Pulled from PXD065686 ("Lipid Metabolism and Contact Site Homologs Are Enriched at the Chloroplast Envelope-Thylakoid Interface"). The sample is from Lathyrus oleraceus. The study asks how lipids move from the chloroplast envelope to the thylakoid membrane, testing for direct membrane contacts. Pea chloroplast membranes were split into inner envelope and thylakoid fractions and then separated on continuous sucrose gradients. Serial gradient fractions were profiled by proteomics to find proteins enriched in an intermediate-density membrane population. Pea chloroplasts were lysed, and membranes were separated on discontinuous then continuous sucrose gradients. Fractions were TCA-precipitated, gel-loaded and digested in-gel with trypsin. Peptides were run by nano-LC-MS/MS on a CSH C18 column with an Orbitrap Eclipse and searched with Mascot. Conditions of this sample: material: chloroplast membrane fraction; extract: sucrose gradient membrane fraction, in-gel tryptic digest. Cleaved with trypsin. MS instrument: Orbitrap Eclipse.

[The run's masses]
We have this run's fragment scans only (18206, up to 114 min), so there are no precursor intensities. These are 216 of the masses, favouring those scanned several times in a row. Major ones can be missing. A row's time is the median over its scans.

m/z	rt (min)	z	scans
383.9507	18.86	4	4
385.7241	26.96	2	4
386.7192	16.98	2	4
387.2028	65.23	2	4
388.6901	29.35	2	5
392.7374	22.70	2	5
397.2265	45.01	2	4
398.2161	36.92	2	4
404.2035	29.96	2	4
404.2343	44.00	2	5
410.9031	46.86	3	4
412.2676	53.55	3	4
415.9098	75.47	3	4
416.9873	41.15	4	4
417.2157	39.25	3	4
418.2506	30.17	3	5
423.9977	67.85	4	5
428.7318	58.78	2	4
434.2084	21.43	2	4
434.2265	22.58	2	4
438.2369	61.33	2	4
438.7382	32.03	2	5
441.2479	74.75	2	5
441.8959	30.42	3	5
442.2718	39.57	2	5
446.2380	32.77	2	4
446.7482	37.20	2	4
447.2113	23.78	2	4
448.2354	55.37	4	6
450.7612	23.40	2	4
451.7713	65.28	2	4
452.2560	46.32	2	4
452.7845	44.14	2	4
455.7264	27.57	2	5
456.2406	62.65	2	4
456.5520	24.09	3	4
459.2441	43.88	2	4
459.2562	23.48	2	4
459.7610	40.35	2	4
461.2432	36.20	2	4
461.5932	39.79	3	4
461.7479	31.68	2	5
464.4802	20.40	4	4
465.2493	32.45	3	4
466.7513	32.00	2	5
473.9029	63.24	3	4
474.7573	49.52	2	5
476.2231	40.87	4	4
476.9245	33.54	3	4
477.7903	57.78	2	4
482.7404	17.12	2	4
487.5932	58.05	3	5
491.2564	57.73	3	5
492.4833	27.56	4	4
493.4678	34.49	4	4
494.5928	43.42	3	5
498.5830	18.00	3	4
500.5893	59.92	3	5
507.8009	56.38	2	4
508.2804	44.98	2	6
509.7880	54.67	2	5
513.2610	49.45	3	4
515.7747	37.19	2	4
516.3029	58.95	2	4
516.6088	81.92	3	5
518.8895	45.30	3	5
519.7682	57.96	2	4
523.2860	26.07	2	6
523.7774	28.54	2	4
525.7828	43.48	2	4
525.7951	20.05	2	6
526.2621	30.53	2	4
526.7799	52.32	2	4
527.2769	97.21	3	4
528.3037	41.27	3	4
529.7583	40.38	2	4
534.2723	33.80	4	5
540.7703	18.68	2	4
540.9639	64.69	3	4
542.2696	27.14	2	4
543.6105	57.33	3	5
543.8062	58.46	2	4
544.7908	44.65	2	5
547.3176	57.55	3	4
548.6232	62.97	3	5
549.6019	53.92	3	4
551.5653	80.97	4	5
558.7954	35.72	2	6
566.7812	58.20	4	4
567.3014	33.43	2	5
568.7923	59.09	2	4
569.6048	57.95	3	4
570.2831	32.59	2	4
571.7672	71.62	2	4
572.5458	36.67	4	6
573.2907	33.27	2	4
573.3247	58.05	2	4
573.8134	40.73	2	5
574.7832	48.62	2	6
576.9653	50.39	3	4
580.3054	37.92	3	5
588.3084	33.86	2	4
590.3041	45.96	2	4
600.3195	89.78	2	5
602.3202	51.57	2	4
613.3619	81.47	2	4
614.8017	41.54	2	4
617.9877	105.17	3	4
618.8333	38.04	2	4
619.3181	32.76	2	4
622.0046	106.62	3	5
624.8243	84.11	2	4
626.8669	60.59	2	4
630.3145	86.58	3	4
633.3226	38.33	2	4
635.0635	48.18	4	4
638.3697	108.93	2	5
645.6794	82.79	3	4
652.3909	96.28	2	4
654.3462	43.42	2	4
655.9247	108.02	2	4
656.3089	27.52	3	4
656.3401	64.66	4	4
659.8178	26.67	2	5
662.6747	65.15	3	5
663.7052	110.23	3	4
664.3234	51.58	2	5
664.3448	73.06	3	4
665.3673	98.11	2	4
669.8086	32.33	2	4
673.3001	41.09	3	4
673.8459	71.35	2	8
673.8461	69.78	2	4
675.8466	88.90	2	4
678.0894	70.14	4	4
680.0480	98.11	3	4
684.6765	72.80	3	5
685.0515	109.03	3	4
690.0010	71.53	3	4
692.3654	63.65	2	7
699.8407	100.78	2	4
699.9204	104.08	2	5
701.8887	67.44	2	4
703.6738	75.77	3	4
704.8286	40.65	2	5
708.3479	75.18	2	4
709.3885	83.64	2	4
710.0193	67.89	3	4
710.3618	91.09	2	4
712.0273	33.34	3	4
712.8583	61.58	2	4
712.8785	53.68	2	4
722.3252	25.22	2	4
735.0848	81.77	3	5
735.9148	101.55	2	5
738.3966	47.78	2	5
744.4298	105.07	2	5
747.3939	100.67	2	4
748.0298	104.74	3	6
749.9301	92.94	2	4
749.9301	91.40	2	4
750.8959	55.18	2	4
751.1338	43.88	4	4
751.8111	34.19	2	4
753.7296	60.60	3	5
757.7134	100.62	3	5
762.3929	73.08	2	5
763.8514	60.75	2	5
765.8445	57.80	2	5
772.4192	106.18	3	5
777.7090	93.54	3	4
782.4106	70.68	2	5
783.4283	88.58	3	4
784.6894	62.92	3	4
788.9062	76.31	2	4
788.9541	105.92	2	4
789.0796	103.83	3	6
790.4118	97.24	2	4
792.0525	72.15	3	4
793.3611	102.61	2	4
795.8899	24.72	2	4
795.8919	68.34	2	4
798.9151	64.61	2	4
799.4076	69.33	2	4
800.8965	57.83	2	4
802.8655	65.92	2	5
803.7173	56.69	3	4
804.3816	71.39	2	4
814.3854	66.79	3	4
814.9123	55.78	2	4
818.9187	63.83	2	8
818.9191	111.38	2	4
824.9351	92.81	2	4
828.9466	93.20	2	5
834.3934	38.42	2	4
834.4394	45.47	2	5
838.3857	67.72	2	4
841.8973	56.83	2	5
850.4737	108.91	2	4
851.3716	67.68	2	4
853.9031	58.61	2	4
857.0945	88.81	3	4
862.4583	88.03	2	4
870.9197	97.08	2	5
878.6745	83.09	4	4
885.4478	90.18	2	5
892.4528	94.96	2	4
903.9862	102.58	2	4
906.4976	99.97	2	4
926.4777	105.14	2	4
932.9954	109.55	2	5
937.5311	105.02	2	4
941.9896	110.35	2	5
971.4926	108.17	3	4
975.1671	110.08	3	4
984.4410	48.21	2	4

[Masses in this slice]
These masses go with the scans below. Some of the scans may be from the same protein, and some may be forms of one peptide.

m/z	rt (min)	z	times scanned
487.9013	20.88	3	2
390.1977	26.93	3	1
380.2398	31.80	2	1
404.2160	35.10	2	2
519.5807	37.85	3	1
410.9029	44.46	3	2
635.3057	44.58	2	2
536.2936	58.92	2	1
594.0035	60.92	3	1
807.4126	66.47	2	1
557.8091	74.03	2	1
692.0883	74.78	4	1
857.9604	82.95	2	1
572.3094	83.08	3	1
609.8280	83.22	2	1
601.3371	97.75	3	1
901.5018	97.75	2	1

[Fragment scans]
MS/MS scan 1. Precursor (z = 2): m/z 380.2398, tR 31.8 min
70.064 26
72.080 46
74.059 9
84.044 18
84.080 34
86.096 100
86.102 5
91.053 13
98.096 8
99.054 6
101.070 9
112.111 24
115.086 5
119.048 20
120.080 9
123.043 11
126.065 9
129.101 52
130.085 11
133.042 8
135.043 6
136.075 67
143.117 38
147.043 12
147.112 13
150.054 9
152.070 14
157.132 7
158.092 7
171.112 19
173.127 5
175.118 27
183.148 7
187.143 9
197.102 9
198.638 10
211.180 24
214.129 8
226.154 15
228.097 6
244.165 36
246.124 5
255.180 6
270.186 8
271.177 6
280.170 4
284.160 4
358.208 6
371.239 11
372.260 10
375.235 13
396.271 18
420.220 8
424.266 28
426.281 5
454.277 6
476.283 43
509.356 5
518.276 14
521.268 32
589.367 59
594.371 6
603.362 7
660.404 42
Peptide matches:
1) VALTSIR (prob. 0.98)
Fragment annotation:
y1+ 175.12
y3+ 375.24
y4+ 476.28
y5+ 589.37
y6+ 660.40
b2+ 171.11
y1-NH3+ 158.09
y2-NH3+ 271.18
y3-NH3+ 358.21
a2+ 143.12
precursor-H2O++ 371.24
Imm-V 72.08
Imm-T 74.06
Imm-L/I 86.10

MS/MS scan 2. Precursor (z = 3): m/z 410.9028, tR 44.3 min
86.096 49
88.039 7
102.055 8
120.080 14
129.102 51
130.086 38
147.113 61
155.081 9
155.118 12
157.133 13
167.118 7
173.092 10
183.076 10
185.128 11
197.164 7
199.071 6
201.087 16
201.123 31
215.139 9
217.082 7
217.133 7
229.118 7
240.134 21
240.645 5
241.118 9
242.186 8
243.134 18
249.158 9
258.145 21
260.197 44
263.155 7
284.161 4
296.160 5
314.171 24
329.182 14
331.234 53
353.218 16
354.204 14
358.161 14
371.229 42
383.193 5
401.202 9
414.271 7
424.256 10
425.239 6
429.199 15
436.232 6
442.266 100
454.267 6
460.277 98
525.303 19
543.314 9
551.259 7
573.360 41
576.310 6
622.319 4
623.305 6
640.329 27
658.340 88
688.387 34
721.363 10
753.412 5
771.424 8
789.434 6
Peptide matches:
1) KELATDIEALK (prob. 0.99)
Fragment annotation:
y1+ 147.11
y2+ 260.20
y3+ 331.23
y4+ 460.28
y5+ 573.36
y6+ 688.39
y7+ 789.43
b2+ 258.15
b3+ 371.23
b4+ 442.27
b5+ 543.31
b6+ 658.34
b7+ 771.42
y1-H2O+ 129.10
y1-NH3+ 130.09
y2-H2O+ 242.19
b2-H2O+ 240.13
b2-NH3+ 241.12
b3-H2O+ 353.22
b3-NH3+ 354.20
b4-H2O+ 424.26
b4-NH3+ 425.24
b5-H2O+ 525.30
b5-H2O++ 263.16
b6-H2O+ 640.33
b7-H2O+ 753.41
a4+ 414.27
internal-AT-H2O 155.08
internal-LA-CO 157.13
internal-AT 173.09
internal-EA-H2O 183.08
internal-LA 185.13
internal-TD-H2O 199.07
internal-EA 201.09
internal-DI-CO 201.12
internal-EL-CO 215.14
internal-TD 217.08
internal-DI 229.12
internal-EL 243.13
internal-ELA-H2O 296.16
internal-ELA 314.17
internal-DIE 358.16
internal-LATD 401.20
internal-DIEA 429.20
Imm-L/I 86.10
Imm-D 88.04
Imm-E 102.06

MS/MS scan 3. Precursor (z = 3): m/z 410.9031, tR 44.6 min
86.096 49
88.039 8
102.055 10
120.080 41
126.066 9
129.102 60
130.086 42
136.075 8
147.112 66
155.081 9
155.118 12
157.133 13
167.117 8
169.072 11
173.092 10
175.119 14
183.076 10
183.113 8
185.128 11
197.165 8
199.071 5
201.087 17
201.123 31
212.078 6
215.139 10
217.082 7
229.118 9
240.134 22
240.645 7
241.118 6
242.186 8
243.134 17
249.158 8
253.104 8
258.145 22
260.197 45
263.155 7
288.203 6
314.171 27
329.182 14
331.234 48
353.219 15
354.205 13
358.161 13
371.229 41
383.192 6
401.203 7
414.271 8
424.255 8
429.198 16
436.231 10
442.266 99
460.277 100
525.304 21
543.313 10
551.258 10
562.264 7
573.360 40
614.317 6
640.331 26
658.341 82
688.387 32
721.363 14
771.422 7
The same precursor as scan 2 and at about the same time. Recurring here: that scan's b6+, b7+, y1+, y2+, y3+, y4+, y5+ and y6+.
Peptide matches:
1) KELATDIEALK (prob. 0.99)
Fragment annotation:
y1+ 147.11
y2+ 260.20
y3+ 331.23
y4+ 460.28
y5+ 573.36
y6+ 688.39
b2+ 258.15
b3+ 371.23
b4+ 442.27
b5+ 543.31
b6+ 658.34
b7+ 771.42
y1-H2O+ 129.10
y1-NH3+ 130.09
y2-H2O+ 242.19
b2-H2O+ 240.13
b2-NH3+ 241.12
b3-H2O+ 353.22
b3-NH3+ 354.21
b4-H2O+ 424.26
b5-H2O+ 525.30
b5-H2O++ 263.16
b6-H2O+ 640.33
a4+ 414.27
internal-AT-H2O 155.08
internal-LA-CO 157.13
internal-AT 173.09
internal-EA-H2O 183.08
internal-LA 185.13
internal-TD-H2O 199.07
internal-EA 201.09
internal-DI-CO 201.12
internal-EL-CO 215.14
internal-TD 217.08
internal-DI 229.12
internal-EL 243.13
internal-ELA 314.17
internal-DIE 358.16
internal-LATD 401.20
internal-DIEA 429.20
Imm-L/I 86.10
Imm-D 88.04
Imm-E 102.06

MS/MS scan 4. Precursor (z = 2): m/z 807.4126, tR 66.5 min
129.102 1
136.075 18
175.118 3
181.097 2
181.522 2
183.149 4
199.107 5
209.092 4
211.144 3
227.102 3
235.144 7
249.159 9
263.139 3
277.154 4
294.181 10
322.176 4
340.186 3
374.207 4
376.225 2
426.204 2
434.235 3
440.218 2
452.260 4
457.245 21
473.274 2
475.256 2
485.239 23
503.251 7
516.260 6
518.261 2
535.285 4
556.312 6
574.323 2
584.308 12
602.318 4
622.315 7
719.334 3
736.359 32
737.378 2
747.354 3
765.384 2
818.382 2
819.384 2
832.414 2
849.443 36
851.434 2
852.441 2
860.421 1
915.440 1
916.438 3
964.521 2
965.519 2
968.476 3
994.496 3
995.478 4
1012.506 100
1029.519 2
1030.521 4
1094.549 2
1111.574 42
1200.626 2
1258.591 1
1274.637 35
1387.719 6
Peptide matches:
1) EPIYVYINSTGTTR (prob. 0.99)
Fragment annotation:
y1+ 175.12
y4+ 434.24
y5+ 535.29
y6+ 622.32
y7+ 736.36
y8+ 849.44
y9+ 1012.51
y10+ 1111.57
y11+ 1274.64
y12+ 1387.72
b2+ 227.10
b3+ 340.19
b4+ 503.25
b5+ 602.32
b6+ 765.38
y5-NH3+ 518.26
y7-NH3+ 719.33
y8-NH3+ 832.41
y9-H2O+ 994.50
y9-NH3+ 995.48
y10-NH3+ 1094.55
b2-H2O+ 209.09
b3-H2O+ 322.18
b4-H2O+ 485.24
b5-H2O+ 584.31
a2+ 199.11
a4+ 475.26
a5+ 574.32
internal-PI-CO 183.15
internal-PI 211.14
internal-YV-CO 235.14
internal-IY-CO 249.16
internal-YV 263.14
internal-IY 277.15
internal-PIY 374.21
internal-IYV 376.23
internal-YVY 426.20
internal-PIYV 473.27
Imm-Y 136.08

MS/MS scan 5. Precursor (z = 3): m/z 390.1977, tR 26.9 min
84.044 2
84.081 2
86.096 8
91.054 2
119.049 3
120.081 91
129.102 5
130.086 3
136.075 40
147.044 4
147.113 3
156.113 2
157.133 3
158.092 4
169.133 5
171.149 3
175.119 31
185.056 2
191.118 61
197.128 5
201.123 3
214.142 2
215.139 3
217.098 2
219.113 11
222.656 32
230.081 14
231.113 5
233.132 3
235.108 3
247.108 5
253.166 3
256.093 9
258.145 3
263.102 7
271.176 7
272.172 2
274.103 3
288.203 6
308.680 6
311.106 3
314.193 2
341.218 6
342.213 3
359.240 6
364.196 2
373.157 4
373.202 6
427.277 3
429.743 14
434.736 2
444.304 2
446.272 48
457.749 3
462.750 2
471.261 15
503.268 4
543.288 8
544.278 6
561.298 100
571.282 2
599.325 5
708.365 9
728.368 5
Peptide matches:
1) YM(+15.99)IEGDLRR (prob. 0.99)
Fragment annotation:
y1+ 175.12
y3+ 444.30
y3++ 222.66
y5++ 308.68
y6++ 373.20
y7++ 429.74
b2+ 311.11
y1-NH3+ 158.09
y2-NH3+ 314.19
y3-NH3+ 427.28
y3-NH3++ 214.14
y5-NH3+ 599.33
y6-NH3+ 728.37
y6-H2O++ 364.20
b2-CH4SO+ 247.11
Imm-E-H2O 84.04
Imm-L/I 86.10
Imm-Y 136.08
Likely co-fragmented peptide: AFDSALR, 2+, precursor 390.21. Ions: b2+ 219.11, y2+ 288.20, y3+ 359.24, y4+ 446.27, y5+ 561.30, y6+ 708.37

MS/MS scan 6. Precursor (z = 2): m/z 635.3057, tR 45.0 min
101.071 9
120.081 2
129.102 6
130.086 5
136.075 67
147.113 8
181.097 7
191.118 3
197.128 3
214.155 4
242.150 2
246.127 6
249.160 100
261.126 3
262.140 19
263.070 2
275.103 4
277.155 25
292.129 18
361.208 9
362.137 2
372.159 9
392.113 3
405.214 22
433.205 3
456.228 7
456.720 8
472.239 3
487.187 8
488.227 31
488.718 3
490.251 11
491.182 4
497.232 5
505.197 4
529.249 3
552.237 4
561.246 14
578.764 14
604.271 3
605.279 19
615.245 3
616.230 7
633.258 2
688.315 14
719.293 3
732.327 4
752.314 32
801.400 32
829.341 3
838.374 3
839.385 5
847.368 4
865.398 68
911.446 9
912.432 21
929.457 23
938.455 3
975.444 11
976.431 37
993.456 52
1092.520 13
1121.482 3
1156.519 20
Peptide matches:
1) IYQLM(+15.99)DEVDK (prob. 0.99)
Fragment annotation:
y1+ 147.11
y2+ 262.14
y3+ 361.21
y4+ 490.25
y5+ 605.28
y6+ 752.31
y7+ 865.40
y7++ 433.21
y8+ 993.46
y8++ 497.23
y9+ 1156.52
y9++ 578.76
b2+ 277.16
b3+ 405.21
y1-H2O+ 129.10
y1-NH3+ 130.09
y4-H2O+ 472.24
y6-CH4SO+ 688.32
y7-CH4SO+ 801.40
y8-CH4SO+ 929.46
y8-H2O+ 975.44
y8-NH3+ 976.43
y8-H2O++ 488.23
y8-NH3++ 488.72
y9-CH4SO+ 1092.52
a2+ 249.16
internal-QL-CO 214.16
internal-QL 242.15
internal-LM(+15.99) 261.13
internal-M(+15.99)D 263.07
internal-YQ 292.13
internal-M(+15.99)DE 392.11
internal-M(+15.99)DEV 491.18
internal-LM(+15.99)DE 505.20
Imm-Q 101.07
Imm-Y 136.08

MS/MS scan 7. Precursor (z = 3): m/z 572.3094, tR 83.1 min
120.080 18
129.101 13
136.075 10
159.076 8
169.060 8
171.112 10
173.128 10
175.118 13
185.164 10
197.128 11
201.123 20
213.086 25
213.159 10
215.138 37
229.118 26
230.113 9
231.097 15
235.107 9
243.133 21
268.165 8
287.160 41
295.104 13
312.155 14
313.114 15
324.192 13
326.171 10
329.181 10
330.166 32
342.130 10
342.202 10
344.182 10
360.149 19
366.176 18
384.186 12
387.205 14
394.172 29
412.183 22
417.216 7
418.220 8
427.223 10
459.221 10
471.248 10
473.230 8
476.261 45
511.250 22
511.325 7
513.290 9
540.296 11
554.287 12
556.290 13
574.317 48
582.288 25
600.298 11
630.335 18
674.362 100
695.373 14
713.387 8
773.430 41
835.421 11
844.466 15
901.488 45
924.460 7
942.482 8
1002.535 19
Peptide matches:
1) EGGSVVALTGAVTPPGFR (prob. 0.99)
Fragment annotation:
y1+ 175.12
y4+ 476.26
y5++ 287.16
y6+ 674.36
y7+ 773.43
y8+ 844.47
y9+ 901.49
y10+ 1002.54
b7+ 600.30
b8+ 713.39
b11+ 942.48
y5-NH3+ 556.29
b2-H2O+ 169.06
b4-H2O+ 313.11
b5-H2O+ 412.18
b6-H2O+ 511.25
b7-H2O+ 582.29
b8-H2O+ 695.37
a2+ 159.08
internal-VA 171.11
internal-VT-CO 173.13
internal-LT-H2O 197.13
internal-VT 201.12
internal-LT 215.14
internal-TGA 230.11
internal-TGAV 329.18
Imm-F 120.08

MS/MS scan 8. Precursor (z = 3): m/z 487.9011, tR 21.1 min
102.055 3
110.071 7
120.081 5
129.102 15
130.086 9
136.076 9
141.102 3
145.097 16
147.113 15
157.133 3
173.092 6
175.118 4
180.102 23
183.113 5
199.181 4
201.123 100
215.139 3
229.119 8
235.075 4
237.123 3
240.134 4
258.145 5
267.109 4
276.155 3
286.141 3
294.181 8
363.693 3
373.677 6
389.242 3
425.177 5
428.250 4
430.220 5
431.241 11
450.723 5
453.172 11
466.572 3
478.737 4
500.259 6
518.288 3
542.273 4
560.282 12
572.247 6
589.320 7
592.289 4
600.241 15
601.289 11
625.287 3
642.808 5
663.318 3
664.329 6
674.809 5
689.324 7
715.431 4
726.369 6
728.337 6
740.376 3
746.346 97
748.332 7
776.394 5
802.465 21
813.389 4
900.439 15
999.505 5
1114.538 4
Peptide matches:
1) IM(+15.99)SDVSSHAELEK (prob. 0.99)
Fragment annotation:
y1+ 147.11
y2+ 276.16
y3+ 389.24
y4+ 518.29
y5+ 589.32
y6+ 726.37
y6++ 363.69
y8+ 900.44
y8++ 450.72
y9+ 999.51
y9++ 500.26
y10+ 1114.54
y11++ 601.29
y12++ 674.81
y1-H2O+ 129.10
y1-NH3+ 130.09
y2-H2O+ 258.15
y11-H2O++ 592.29
y12-CH4SO++ 642.81
precursor-CH4SO+++ 466.57
Imm-E 102.06
Imm-H 110.07
Likely co-fragmented peptide: DLGEEHFK, 2+, precursor 487.73. Ions: b2+ 229.12, b3+ 286.14, y2+ 294.18, y3+ 431.24, y4+ 560.28, y5+ 689.32, y6+ 746.35

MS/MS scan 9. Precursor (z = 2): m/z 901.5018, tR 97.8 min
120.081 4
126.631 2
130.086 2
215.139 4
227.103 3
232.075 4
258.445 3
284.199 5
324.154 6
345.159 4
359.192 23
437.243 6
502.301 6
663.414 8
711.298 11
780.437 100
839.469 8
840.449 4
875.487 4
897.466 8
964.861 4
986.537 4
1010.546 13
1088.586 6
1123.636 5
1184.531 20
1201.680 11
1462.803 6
Peptide matches:
1) EIPPELILPDNVLPDK (prob. 0.90)
Fragment annotation:
y3+ 359.19
y8+ 897.47
y9+ 1010.55
y10+ 1123.64
y13+ 1462.80
y14++ 780.44
b4+ 437.24
y1-NH3+ 130.09
a2+ 215.14
internal-PE 227.10
internal-PPE 324.15

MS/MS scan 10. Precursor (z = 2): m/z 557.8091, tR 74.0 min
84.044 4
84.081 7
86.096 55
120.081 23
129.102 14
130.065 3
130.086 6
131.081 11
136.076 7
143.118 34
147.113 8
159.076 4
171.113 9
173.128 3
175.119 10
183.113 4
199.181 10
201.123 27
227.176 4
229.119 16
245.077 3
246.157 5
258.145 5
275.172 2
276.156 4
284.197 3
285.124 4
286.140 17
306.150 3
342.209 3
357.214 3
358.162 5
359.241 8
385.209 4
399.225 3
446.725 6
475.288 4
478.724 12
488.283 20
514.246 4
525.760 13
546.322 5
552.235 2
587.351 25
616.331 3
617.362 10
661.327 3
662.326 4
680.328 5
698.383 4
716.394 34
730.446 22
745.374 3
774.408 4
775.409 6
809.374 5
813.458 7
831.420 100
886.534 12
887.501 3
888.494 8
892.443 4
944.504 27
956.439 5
Peptide matches:
1) GLIDEVELAR (prob. 0.99)
Fragment annotation:
y1+ 175.12
y2+ 246.16
y3+ 359.24
y4+ 488.28
y5+ 587.35
y6+ 716.39
y7+ 831.42
y8+ 944.50
b2+ 171.11
b3+ 284.20
b4+ 399.23
y6-H2O+ 698.38
a2+ 143.12
internal-LI-CO 199.18
internal-ID-CO 201.12
internal-LI 227.18
internal-ID 229.12
internal-DE 245.08
internal-IDE 358.16
Imm-E-H2O 84.04
Imm-L/I 86.10

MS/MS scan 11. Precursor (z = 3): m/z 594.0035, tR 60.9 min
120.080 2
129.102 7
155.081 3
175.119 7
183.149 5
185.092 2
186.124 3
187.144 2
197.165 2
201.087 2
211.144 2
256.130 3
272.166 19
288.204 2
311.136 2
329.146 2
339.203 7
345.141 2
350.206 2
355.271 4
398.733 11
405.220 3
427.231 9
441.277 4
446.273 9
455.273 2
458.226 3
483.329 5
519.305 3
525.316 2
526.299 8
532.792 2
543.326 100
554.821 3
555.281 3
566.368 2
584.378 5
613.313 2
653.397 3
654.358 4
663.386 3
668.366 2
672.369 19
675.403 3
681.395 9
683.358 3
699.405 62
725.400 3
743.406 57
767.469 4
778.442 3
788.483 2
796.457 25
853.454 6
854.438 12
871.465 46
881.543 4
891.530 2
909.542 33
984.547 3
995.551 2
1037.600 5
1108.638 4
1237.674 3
Peptide matches:
1) KLIGATDPLQAEPGTIR (prob. 0.99)
Fragment annotation:
y1+ 175.12
y2+ 288.20
y4+ 446.27
y5+ 543.33
y5++ 272.17
y6+ 672.37
y7+ 743.41
y8+ 871.47
y9+ 984.55
b3+ 355.27
b5+ 483.33
b6+ 584.38
b7+ 699.41
b7++ 350.21
b8+ 796.46
b8++ 398.73
b9+ 909.54
b9++ 455.27
b10+ 1037.60
b10++ 519.31
b11+ 1108.64
b11++ 554.82
b12+ 1237.67
y3-H2O++ 186.12
y5-H2O+ 525.32
y5-NH3+ 526.30
y6-H2O+ 654.36
y7-H2O+ 725.40
y8-H2O+ 853.45
y8-NH3+ 854.44
y8-H2O++ 427.23
y10-NH3++ 532.79
b6-H2O+ 566.37
b7-H2O+ 681.40
b8-H2O+ 778.44
b9-H2O+ 891.53
a9+ 881.54
internal-PG 155.08
internal-PL-CO 183.15
internal-AE 201.09
internal-PL 211.14
internal-PGT 256.13
internal-QAE-H2O 311.14
internal-QAE 329.15
internal-PLQ 339.20
internal-GATD 345.14

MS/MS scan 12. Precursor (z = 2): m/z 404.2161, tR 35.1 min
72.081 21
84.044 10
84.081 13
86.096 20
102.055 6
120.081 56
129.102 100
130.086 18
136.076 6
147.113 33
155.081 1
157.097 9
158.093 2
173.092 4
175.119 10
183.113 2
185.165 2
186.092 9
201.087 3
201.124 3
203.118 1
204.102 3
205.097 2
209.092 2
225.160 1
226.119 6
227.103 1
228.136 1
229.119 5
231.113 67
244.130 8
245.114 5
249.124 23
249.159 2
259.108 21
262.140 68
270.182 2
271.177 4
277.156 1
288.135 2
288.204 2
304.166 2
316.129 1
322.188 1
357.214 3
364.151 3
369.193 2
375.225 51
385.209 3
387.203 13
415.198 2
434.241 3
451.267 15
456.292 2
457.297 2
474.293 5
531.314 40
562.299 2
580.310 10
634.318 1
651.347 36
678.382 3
Peptide matches:
1) EFGVIDK (prob. 0.99)
Fragment annotation:
y1+ 147.11
y2+ 262.14
y3+ 375.23
y4+ 474.29
y5+ 531.31
y6+ 678.38
y1-H2O+ 129.10
y1-NH3+ 130.09
y2-H2O+ 244.13
y2-NH3+ 245.11
y3-H2O+ 357.21
b2-H2O+ 259.11
b3-H2O+ 316.13
b4-H2O+ 415.20
a1+ 102.06
a2+ 249.12
internal-GV 157.10
internal-ID-CO 201.12
internal-FG 205.10
internal-ID 229.12
internal-GVI 270.18
internal-FGV 304.17
internal-GVID 385.21
Imm-V 72.08
Imm-E-H2O 84.04
Imm-K-NH3 84.08
Imm-L/I 86.10
Imm-F 120.08

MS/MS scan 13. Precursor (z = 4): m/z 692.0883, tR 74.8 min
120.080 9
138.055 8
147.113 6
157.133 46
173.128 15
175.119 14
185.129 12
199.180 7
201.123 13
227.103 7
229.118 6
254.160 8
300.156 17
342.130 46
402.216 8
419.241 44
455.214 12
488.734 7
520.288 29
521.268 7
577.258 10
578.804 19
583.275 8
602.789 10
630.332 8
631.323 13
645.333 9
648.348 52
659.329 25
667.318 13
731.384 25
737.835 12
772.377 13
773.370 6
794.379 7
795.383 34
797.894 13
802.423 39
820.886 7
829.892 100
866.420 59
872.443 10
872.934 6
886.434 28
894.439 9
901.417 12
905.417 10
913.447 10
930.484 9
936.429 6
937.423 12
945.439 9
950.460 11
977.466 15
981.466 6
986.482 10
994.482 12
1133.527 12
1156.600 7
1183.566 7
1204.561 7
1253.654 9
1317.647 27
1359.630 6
Peptide matches:
1) AIDLSM(+15.99)KHEYLPEDLQAM(+15.99)QTPFR (prob. 0.99)
Fragment annotation:
y1+ 175.12
y3+ 419.24
y4+ 520.29
y5+ 648.35
y6+ 795.38
y7+ 866.42
y8+ 994.48
y18++ 1133.53
b2+ 185.13
b3+ 300.16
b10+ 1204.56
b10++ 602.79
b11+ 1317.65
b11++ 659.33
b13++ 772.38
b14++ 829.89
b15++ 886.43
b16++ 950.46
y3-NH3+ 402.22
y5-H2O+ 630.33
y5-NH3+ 631.32
y6-CH4SO+ 731.38
y7-CH4SO+ 802.42
y8-CH4SO+ 930.48
y8-H2O++ 488.73
y11-H2O++ 667.32
b11-CH4SO+ 1253.65
b14-H2O++ 820.89
a2+ 157.13
internal-LS-CO 173.13
internal-LS 201.12
internal-PE 227.10
internal-ID 229.12
internal-PED 342.13
internal-LPED 455.21
internal-PEDLQ 583.28
Imm-F 120.08

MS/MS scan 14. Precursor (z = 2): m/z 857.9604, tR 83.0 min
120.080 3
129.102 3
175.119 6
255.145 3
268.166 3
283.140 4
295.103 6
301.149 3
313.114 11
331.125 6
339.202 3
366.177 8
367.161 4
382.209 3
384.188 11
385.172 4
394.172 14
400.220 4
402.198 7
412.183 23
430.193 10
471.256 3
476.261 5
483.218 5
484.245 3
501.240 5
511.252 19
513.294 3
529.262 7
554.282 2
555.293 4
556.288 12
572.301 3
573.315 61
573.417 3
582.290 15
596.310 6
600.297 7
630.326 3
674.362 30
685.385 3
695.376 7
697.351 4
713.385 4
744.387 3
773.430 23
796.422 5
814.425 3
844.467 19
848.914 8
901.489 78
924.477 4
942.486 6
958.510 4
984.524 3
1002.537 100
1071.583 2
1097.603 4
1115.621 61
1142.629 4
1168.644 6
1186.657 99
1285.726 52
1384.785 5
The same neutral mass as scan 7, at another charge and at about the same time. The peaks in common include that scan's b11+, y1+, y4+, y6+, y7+, y8+, y9+ and y10+.
Peptide matches:
1) EGGSVVALTGAVTPPGFR (prob. 0.99)
Fragment annotation:
y1+ 175.12
y4+ 476.26
y5+ 573.32
y6+ 674.36
y7+ 773.43
y8+ 844.47
y9+ 901.49
y10+ 1002.54
y11+ 1115.62
y12+ 1186.66
y13+ 1285.73
y14+ 1384.79
b4+ 331.13
b5+ 430.19
b6+ 529.26
b7+ 600.30
b8+ 713.39
b9+ 814.43
b11+ 942.49
y5-NH3+ 556.29
y10-H2O+ 984.52
y11-H2O+ 1097.60
y12-H2O+ 1168.64
b4-H2O+ 313.11
b5-H2O+ 412.18
b6-H2O+ 511.25
b7-H2O+ 582.29
b8-H2O+ 695.38
b9-H2O+ 796.42
b11-H2O+ 924.48
a5+ 402.20
a7+ 572.30
a8+ 685.39
internal-GGSV 301.15
Imm-F 120.08

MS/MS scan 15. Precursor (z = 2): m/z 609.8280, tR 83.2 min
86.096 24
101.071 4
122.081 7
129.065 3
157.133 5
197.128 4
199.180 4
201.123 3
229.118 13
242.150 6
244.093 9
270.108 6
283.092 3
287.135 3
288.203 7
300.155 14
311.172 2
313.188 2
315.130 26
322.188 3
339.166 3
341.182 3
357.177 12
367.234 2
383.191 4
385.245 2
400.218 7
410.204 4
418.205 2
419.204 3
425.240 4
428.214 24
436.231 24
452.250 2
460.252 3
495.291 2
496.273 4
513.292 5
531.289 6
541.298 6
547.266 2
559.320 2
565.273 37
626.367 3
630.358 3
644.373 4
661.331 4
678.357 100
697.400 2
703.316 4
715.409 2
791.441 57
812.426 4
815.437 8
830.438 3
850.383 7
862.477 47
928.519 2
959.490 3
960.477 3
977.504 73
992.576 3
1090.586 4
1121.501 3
Peptide matches:
1) GAIDAIIENRF (prob. 0.99)
Fragment annotation:
y2+ 322.19
y3+ 436.23
y4+ 565.27
y5+ 678.36
y6+ 791.44
y7+ 862.48
y8+ 977.50
y9+ 1090.59
b2+ 129.07
b3+ 242.15
b4+ 357.18
b5+ 428.21
b6+ 541.30
y3-NH3+ 419.20
y4-H2O+ 547.27
y5-NH3+ 661.33
y8-H2O+ 959.49
y8-NH3+ 960.48
b4-H2O+ 339.17
b5-H2O+ 410.20
a2+ 101.07
a5+ 400.22
internal-ID-CO 201.12
internal-ID 229.12
internal-EN 244.09
internal-AID 300.16
Imm-L/I 86.10

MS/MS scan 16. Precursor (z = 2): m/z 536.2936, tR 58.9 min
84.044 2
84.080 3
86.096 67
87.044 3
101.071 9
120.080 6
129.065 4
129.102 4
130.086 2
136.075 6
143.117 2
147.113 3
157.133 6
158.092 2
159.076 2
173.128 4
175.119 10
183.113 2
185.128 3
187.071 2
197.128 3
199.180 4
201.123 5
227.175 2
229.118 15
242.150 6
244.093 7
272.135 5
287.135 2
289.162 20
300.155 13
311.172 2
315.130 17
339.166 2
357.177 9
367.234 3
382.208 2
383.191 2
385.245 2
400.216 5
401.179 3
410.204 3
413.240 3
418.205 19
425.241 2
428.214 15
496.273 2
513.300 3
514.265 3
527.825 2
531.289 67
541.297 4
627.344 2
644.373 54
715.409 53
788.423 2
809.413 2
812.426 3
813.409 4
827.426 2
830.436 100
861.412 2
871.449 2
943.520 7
Relative to scan 15, the neutral mass is about 147.07 Da lighter. The peaks in common include scan 15's b2+, b3+, b4+, b5+ and b6+. Moved by the same mass: scan 15's y2+ to 175.12 (y1+ here), y3+ to 289.16 (y2+ here), y4+ to 418.21 (y3+ here), y5+ to 531.29 (y4+ here), y6+ to 644.37 (y5+ here).
Peptide matches:
1) GAIDAIIENR (prob. 0.99)
Fragment annotation:
y1+ 175.12
y2+ 289.16
y3+ 418.21
y4+ 531.29
y5+ 644.37
y6+ 715.41
y7+ 830.44
y8+ 943.52
b2+ 129.07
b3+ 242.15
b4+ 357.18
b5+ 428.21
b6+ 541.30
y1-NH3+ 158.09
y2-NH3+ 272.14
y3-NH3+ 401.18
y4-NH3+ 514.27
y5-NH3+ 627.34
y7-H2O+ 812.43
y7-NH3+ 813.41
b4-H2O+ 339.17
b5-H2O+ 410.20
a2+ 101.07
a5+ 400.22
a6+ 513.30
internal-AI-CO 157.13
internal-DA-CO 159.08
internal-AI 185.13
internal-DA 187.07
internal-II-CO 199.18
internal-ID-CO 201.12
internal-II 227.18
internal-ID 229.12
internal-EN 244.09
internal-AID 300.16
internal-IDAI 413.24
Imm-E-H2O 84.04
Imm-L/I 86.10

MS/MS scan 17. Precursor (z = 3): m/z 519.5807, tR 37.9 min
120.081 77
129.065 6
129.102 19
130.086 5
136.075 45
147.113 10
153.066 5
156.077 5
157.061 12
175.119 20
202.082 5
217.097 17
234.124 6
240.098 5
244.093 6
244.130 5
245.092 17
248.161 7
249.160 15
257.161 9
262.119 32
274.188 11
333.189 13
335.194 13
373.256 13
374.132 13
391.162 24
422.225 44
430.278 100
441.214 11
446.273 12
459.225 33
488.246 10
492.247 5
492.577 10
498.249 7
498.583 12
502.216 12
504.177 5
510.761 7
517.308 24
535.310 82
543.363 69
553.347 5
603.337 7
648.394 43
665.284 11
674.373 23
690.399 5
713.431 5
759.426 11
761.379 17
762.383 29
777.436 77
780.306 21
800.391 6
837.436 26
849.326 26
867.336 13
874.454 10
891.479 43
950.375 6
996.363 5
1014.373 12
Peptide matches:
1) KDEEYDSM(+15.99)LGVVR (prob. 0.99)
Fragment annotation:
y1+ 175.12
y2+ 274.19
y3+ 373.26
y4+ 430.28
y5+ 543.36
y6+ 690.40
y7+ 777.44
b2+ 244.13
b4+ 502.22
b5+ 665.28
b6+ 780.31
b7+ 867.34
b8+ 1014.37
y2-NH3+ 257.16
y7-CH4SO+ 713.43
y7-H2O+ 759.43
y8-H2O+ 874.45
b7-H2O+ 849.33
b8-CH4SO+ 950.38
b8-H2O+ 996.36
precursor-CH4SO+++ 498.25
Imm-Y 136.08
precursor-CH4SO+++ isotope 498.58
Likely co-fragmented peptide: FNEIISSTK, 2+, precursor 519.78. Ions: y1+ 147.11, y2+ 248.16, b2+ 262.12, y3+ 335.19, b3+ 391.16, y4+ 422.23, y5+ 535.31, y6+ 648.39, y8+ 891.48

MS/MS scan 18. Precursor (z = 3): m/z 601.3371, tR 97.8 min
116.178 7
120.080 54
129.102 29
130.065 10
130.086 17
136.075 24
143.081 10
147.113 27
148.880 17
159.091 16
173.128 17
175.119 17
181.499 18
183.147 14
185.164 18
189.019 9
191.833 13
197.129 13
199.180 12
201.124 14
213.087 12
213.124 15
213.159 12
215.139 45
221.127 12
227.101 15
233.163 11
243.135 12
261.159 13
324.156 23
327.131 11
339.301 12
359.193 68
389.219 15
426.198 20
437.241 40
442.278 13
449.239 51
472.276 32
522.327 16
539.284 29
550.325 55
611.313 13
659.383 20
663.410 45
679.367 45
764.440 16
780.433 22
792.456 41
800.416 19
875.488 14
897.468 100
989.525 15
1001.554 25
The same neutral mass as scan 9, in a different charge state and at about the same time. Recurring here: that scan's b4+, y3+, y8+ and y14++.
Peptide matches:
1) EIPPELILPDNVLPDK (prob. 0.99)
Fragment annotation:
y1+ 147.11
y3+ 359.19
y4+ 472.28
y7+ 800.42
y8+ 897.47
y8++ 449.24
y14++ 780.43
b2+ 243.14
b4+ 437.24
b6+ 679.37
b7+ 792.46
y1-H2O+ 129.10
y1-NH3+ 130.09
a2+ 215.14
internal-VL-CO 185.16
internal-PD 213.09
internal-VL 213.16
internal-PE 227.10
internal-PPE 324.16
internal-PDN 327.13
internal-PDNV 426.20
internal-PDNVL 539.28
internal-PPELI 550.33
internal-PPELIL 663.41

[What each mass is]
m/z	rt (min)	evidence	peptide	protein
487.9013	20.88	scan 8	IM(+15.99)SDVSSHAELEK	ATP-dependent Clp protease proteolytic subunit (A0A9D5AWC5)
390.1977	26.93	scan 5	YM(+15.99)IEGDLRR	Ribosomal 40S subunit protein S13 (A0A9D4WRP5)
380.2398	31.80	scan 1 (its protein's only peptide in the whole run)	VALTSIR	Uncharacterized protein (A0A9D5GUX1) (rests on one peptide)
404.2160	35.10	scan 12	EFGVIDK	ATP-dependent Clp protease proteolytic subunit (A0A9D5AWC5)
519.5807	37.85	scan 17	KDEEYDSM(+15.99)LGVVR	Gamma carbonic anhydrase 2 (A0A9D4WJY9)
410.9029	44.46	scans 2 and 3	KELATDIEALK	Cyanobacterial aminoacyl-tRNA synthetase CAAD domain-containing protein (A0A9D4XMP0)
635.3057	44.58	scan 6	IYQLM(+15.99)DEVDK	tufA
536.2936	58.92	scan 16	GAIDAIIENR	ATP-dependent Clp protease proteolytic subunit (A0A9D5AWC5)
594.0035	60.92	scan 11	KLIGATDPLQAEPGTIR	NDPK2
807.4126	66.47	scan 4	EPIYVYINSTGTTR	ATP-dependent Clp protease proteolytic subunit (A0A9D5AWC5)
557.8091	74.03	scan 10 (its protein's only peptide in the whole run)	GLIDEVELAR	Flavin mononucleotide hydrolase 1 (A0A9D4XVU8) (rests on one peptide)
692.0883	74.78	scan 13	AIDLSM(+15.99)KHEYLPEDLQAM(+15.99)QTPFR	Cytochrome b-c1 complex subunit 7 (A0A9D4W0N2)
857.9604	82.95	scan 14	EGGSVVALTGAVTPPGFR	Enoyl reductase (ER) domain-containing protein (A0A9D4XEI3)
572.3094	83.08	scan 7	EGGSVVALTGAVTPPGFR	Enoyl reductase (ER) domain-containing protein (A0A9D4XEI3)
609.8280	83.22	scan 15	GAIDAIIENRF	ATP-dependent Clp protease proteolytic subunit (A0A9D5AWC5)
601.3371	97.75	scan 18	EIPPELILPDNVLPDK	a variant or close relative of Gamma carbonic anhydrase 2 (A0A9D4WJY9)
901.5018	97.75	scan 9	EIPPELILPDNVLPDK	a variant or close relative of Gamma carbonic anhydrase 2 (A0A9D4WJY9)

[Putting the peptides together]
- Scans 4, 8, 12, 15 and 16: 5 peptides of ATP-dependent Clp protease proteolytic subunit (KIW84_030541, A0A9D5AWC5). These scans cover residues 156-169, 291-297 and 306-329 of its 329 residues.
- Scans 9, 17 and 18: 2 peptides of Gamma carbonic anhydrase 2 (KIW84_050530, A0A9D4WJY9) or of its close relatives.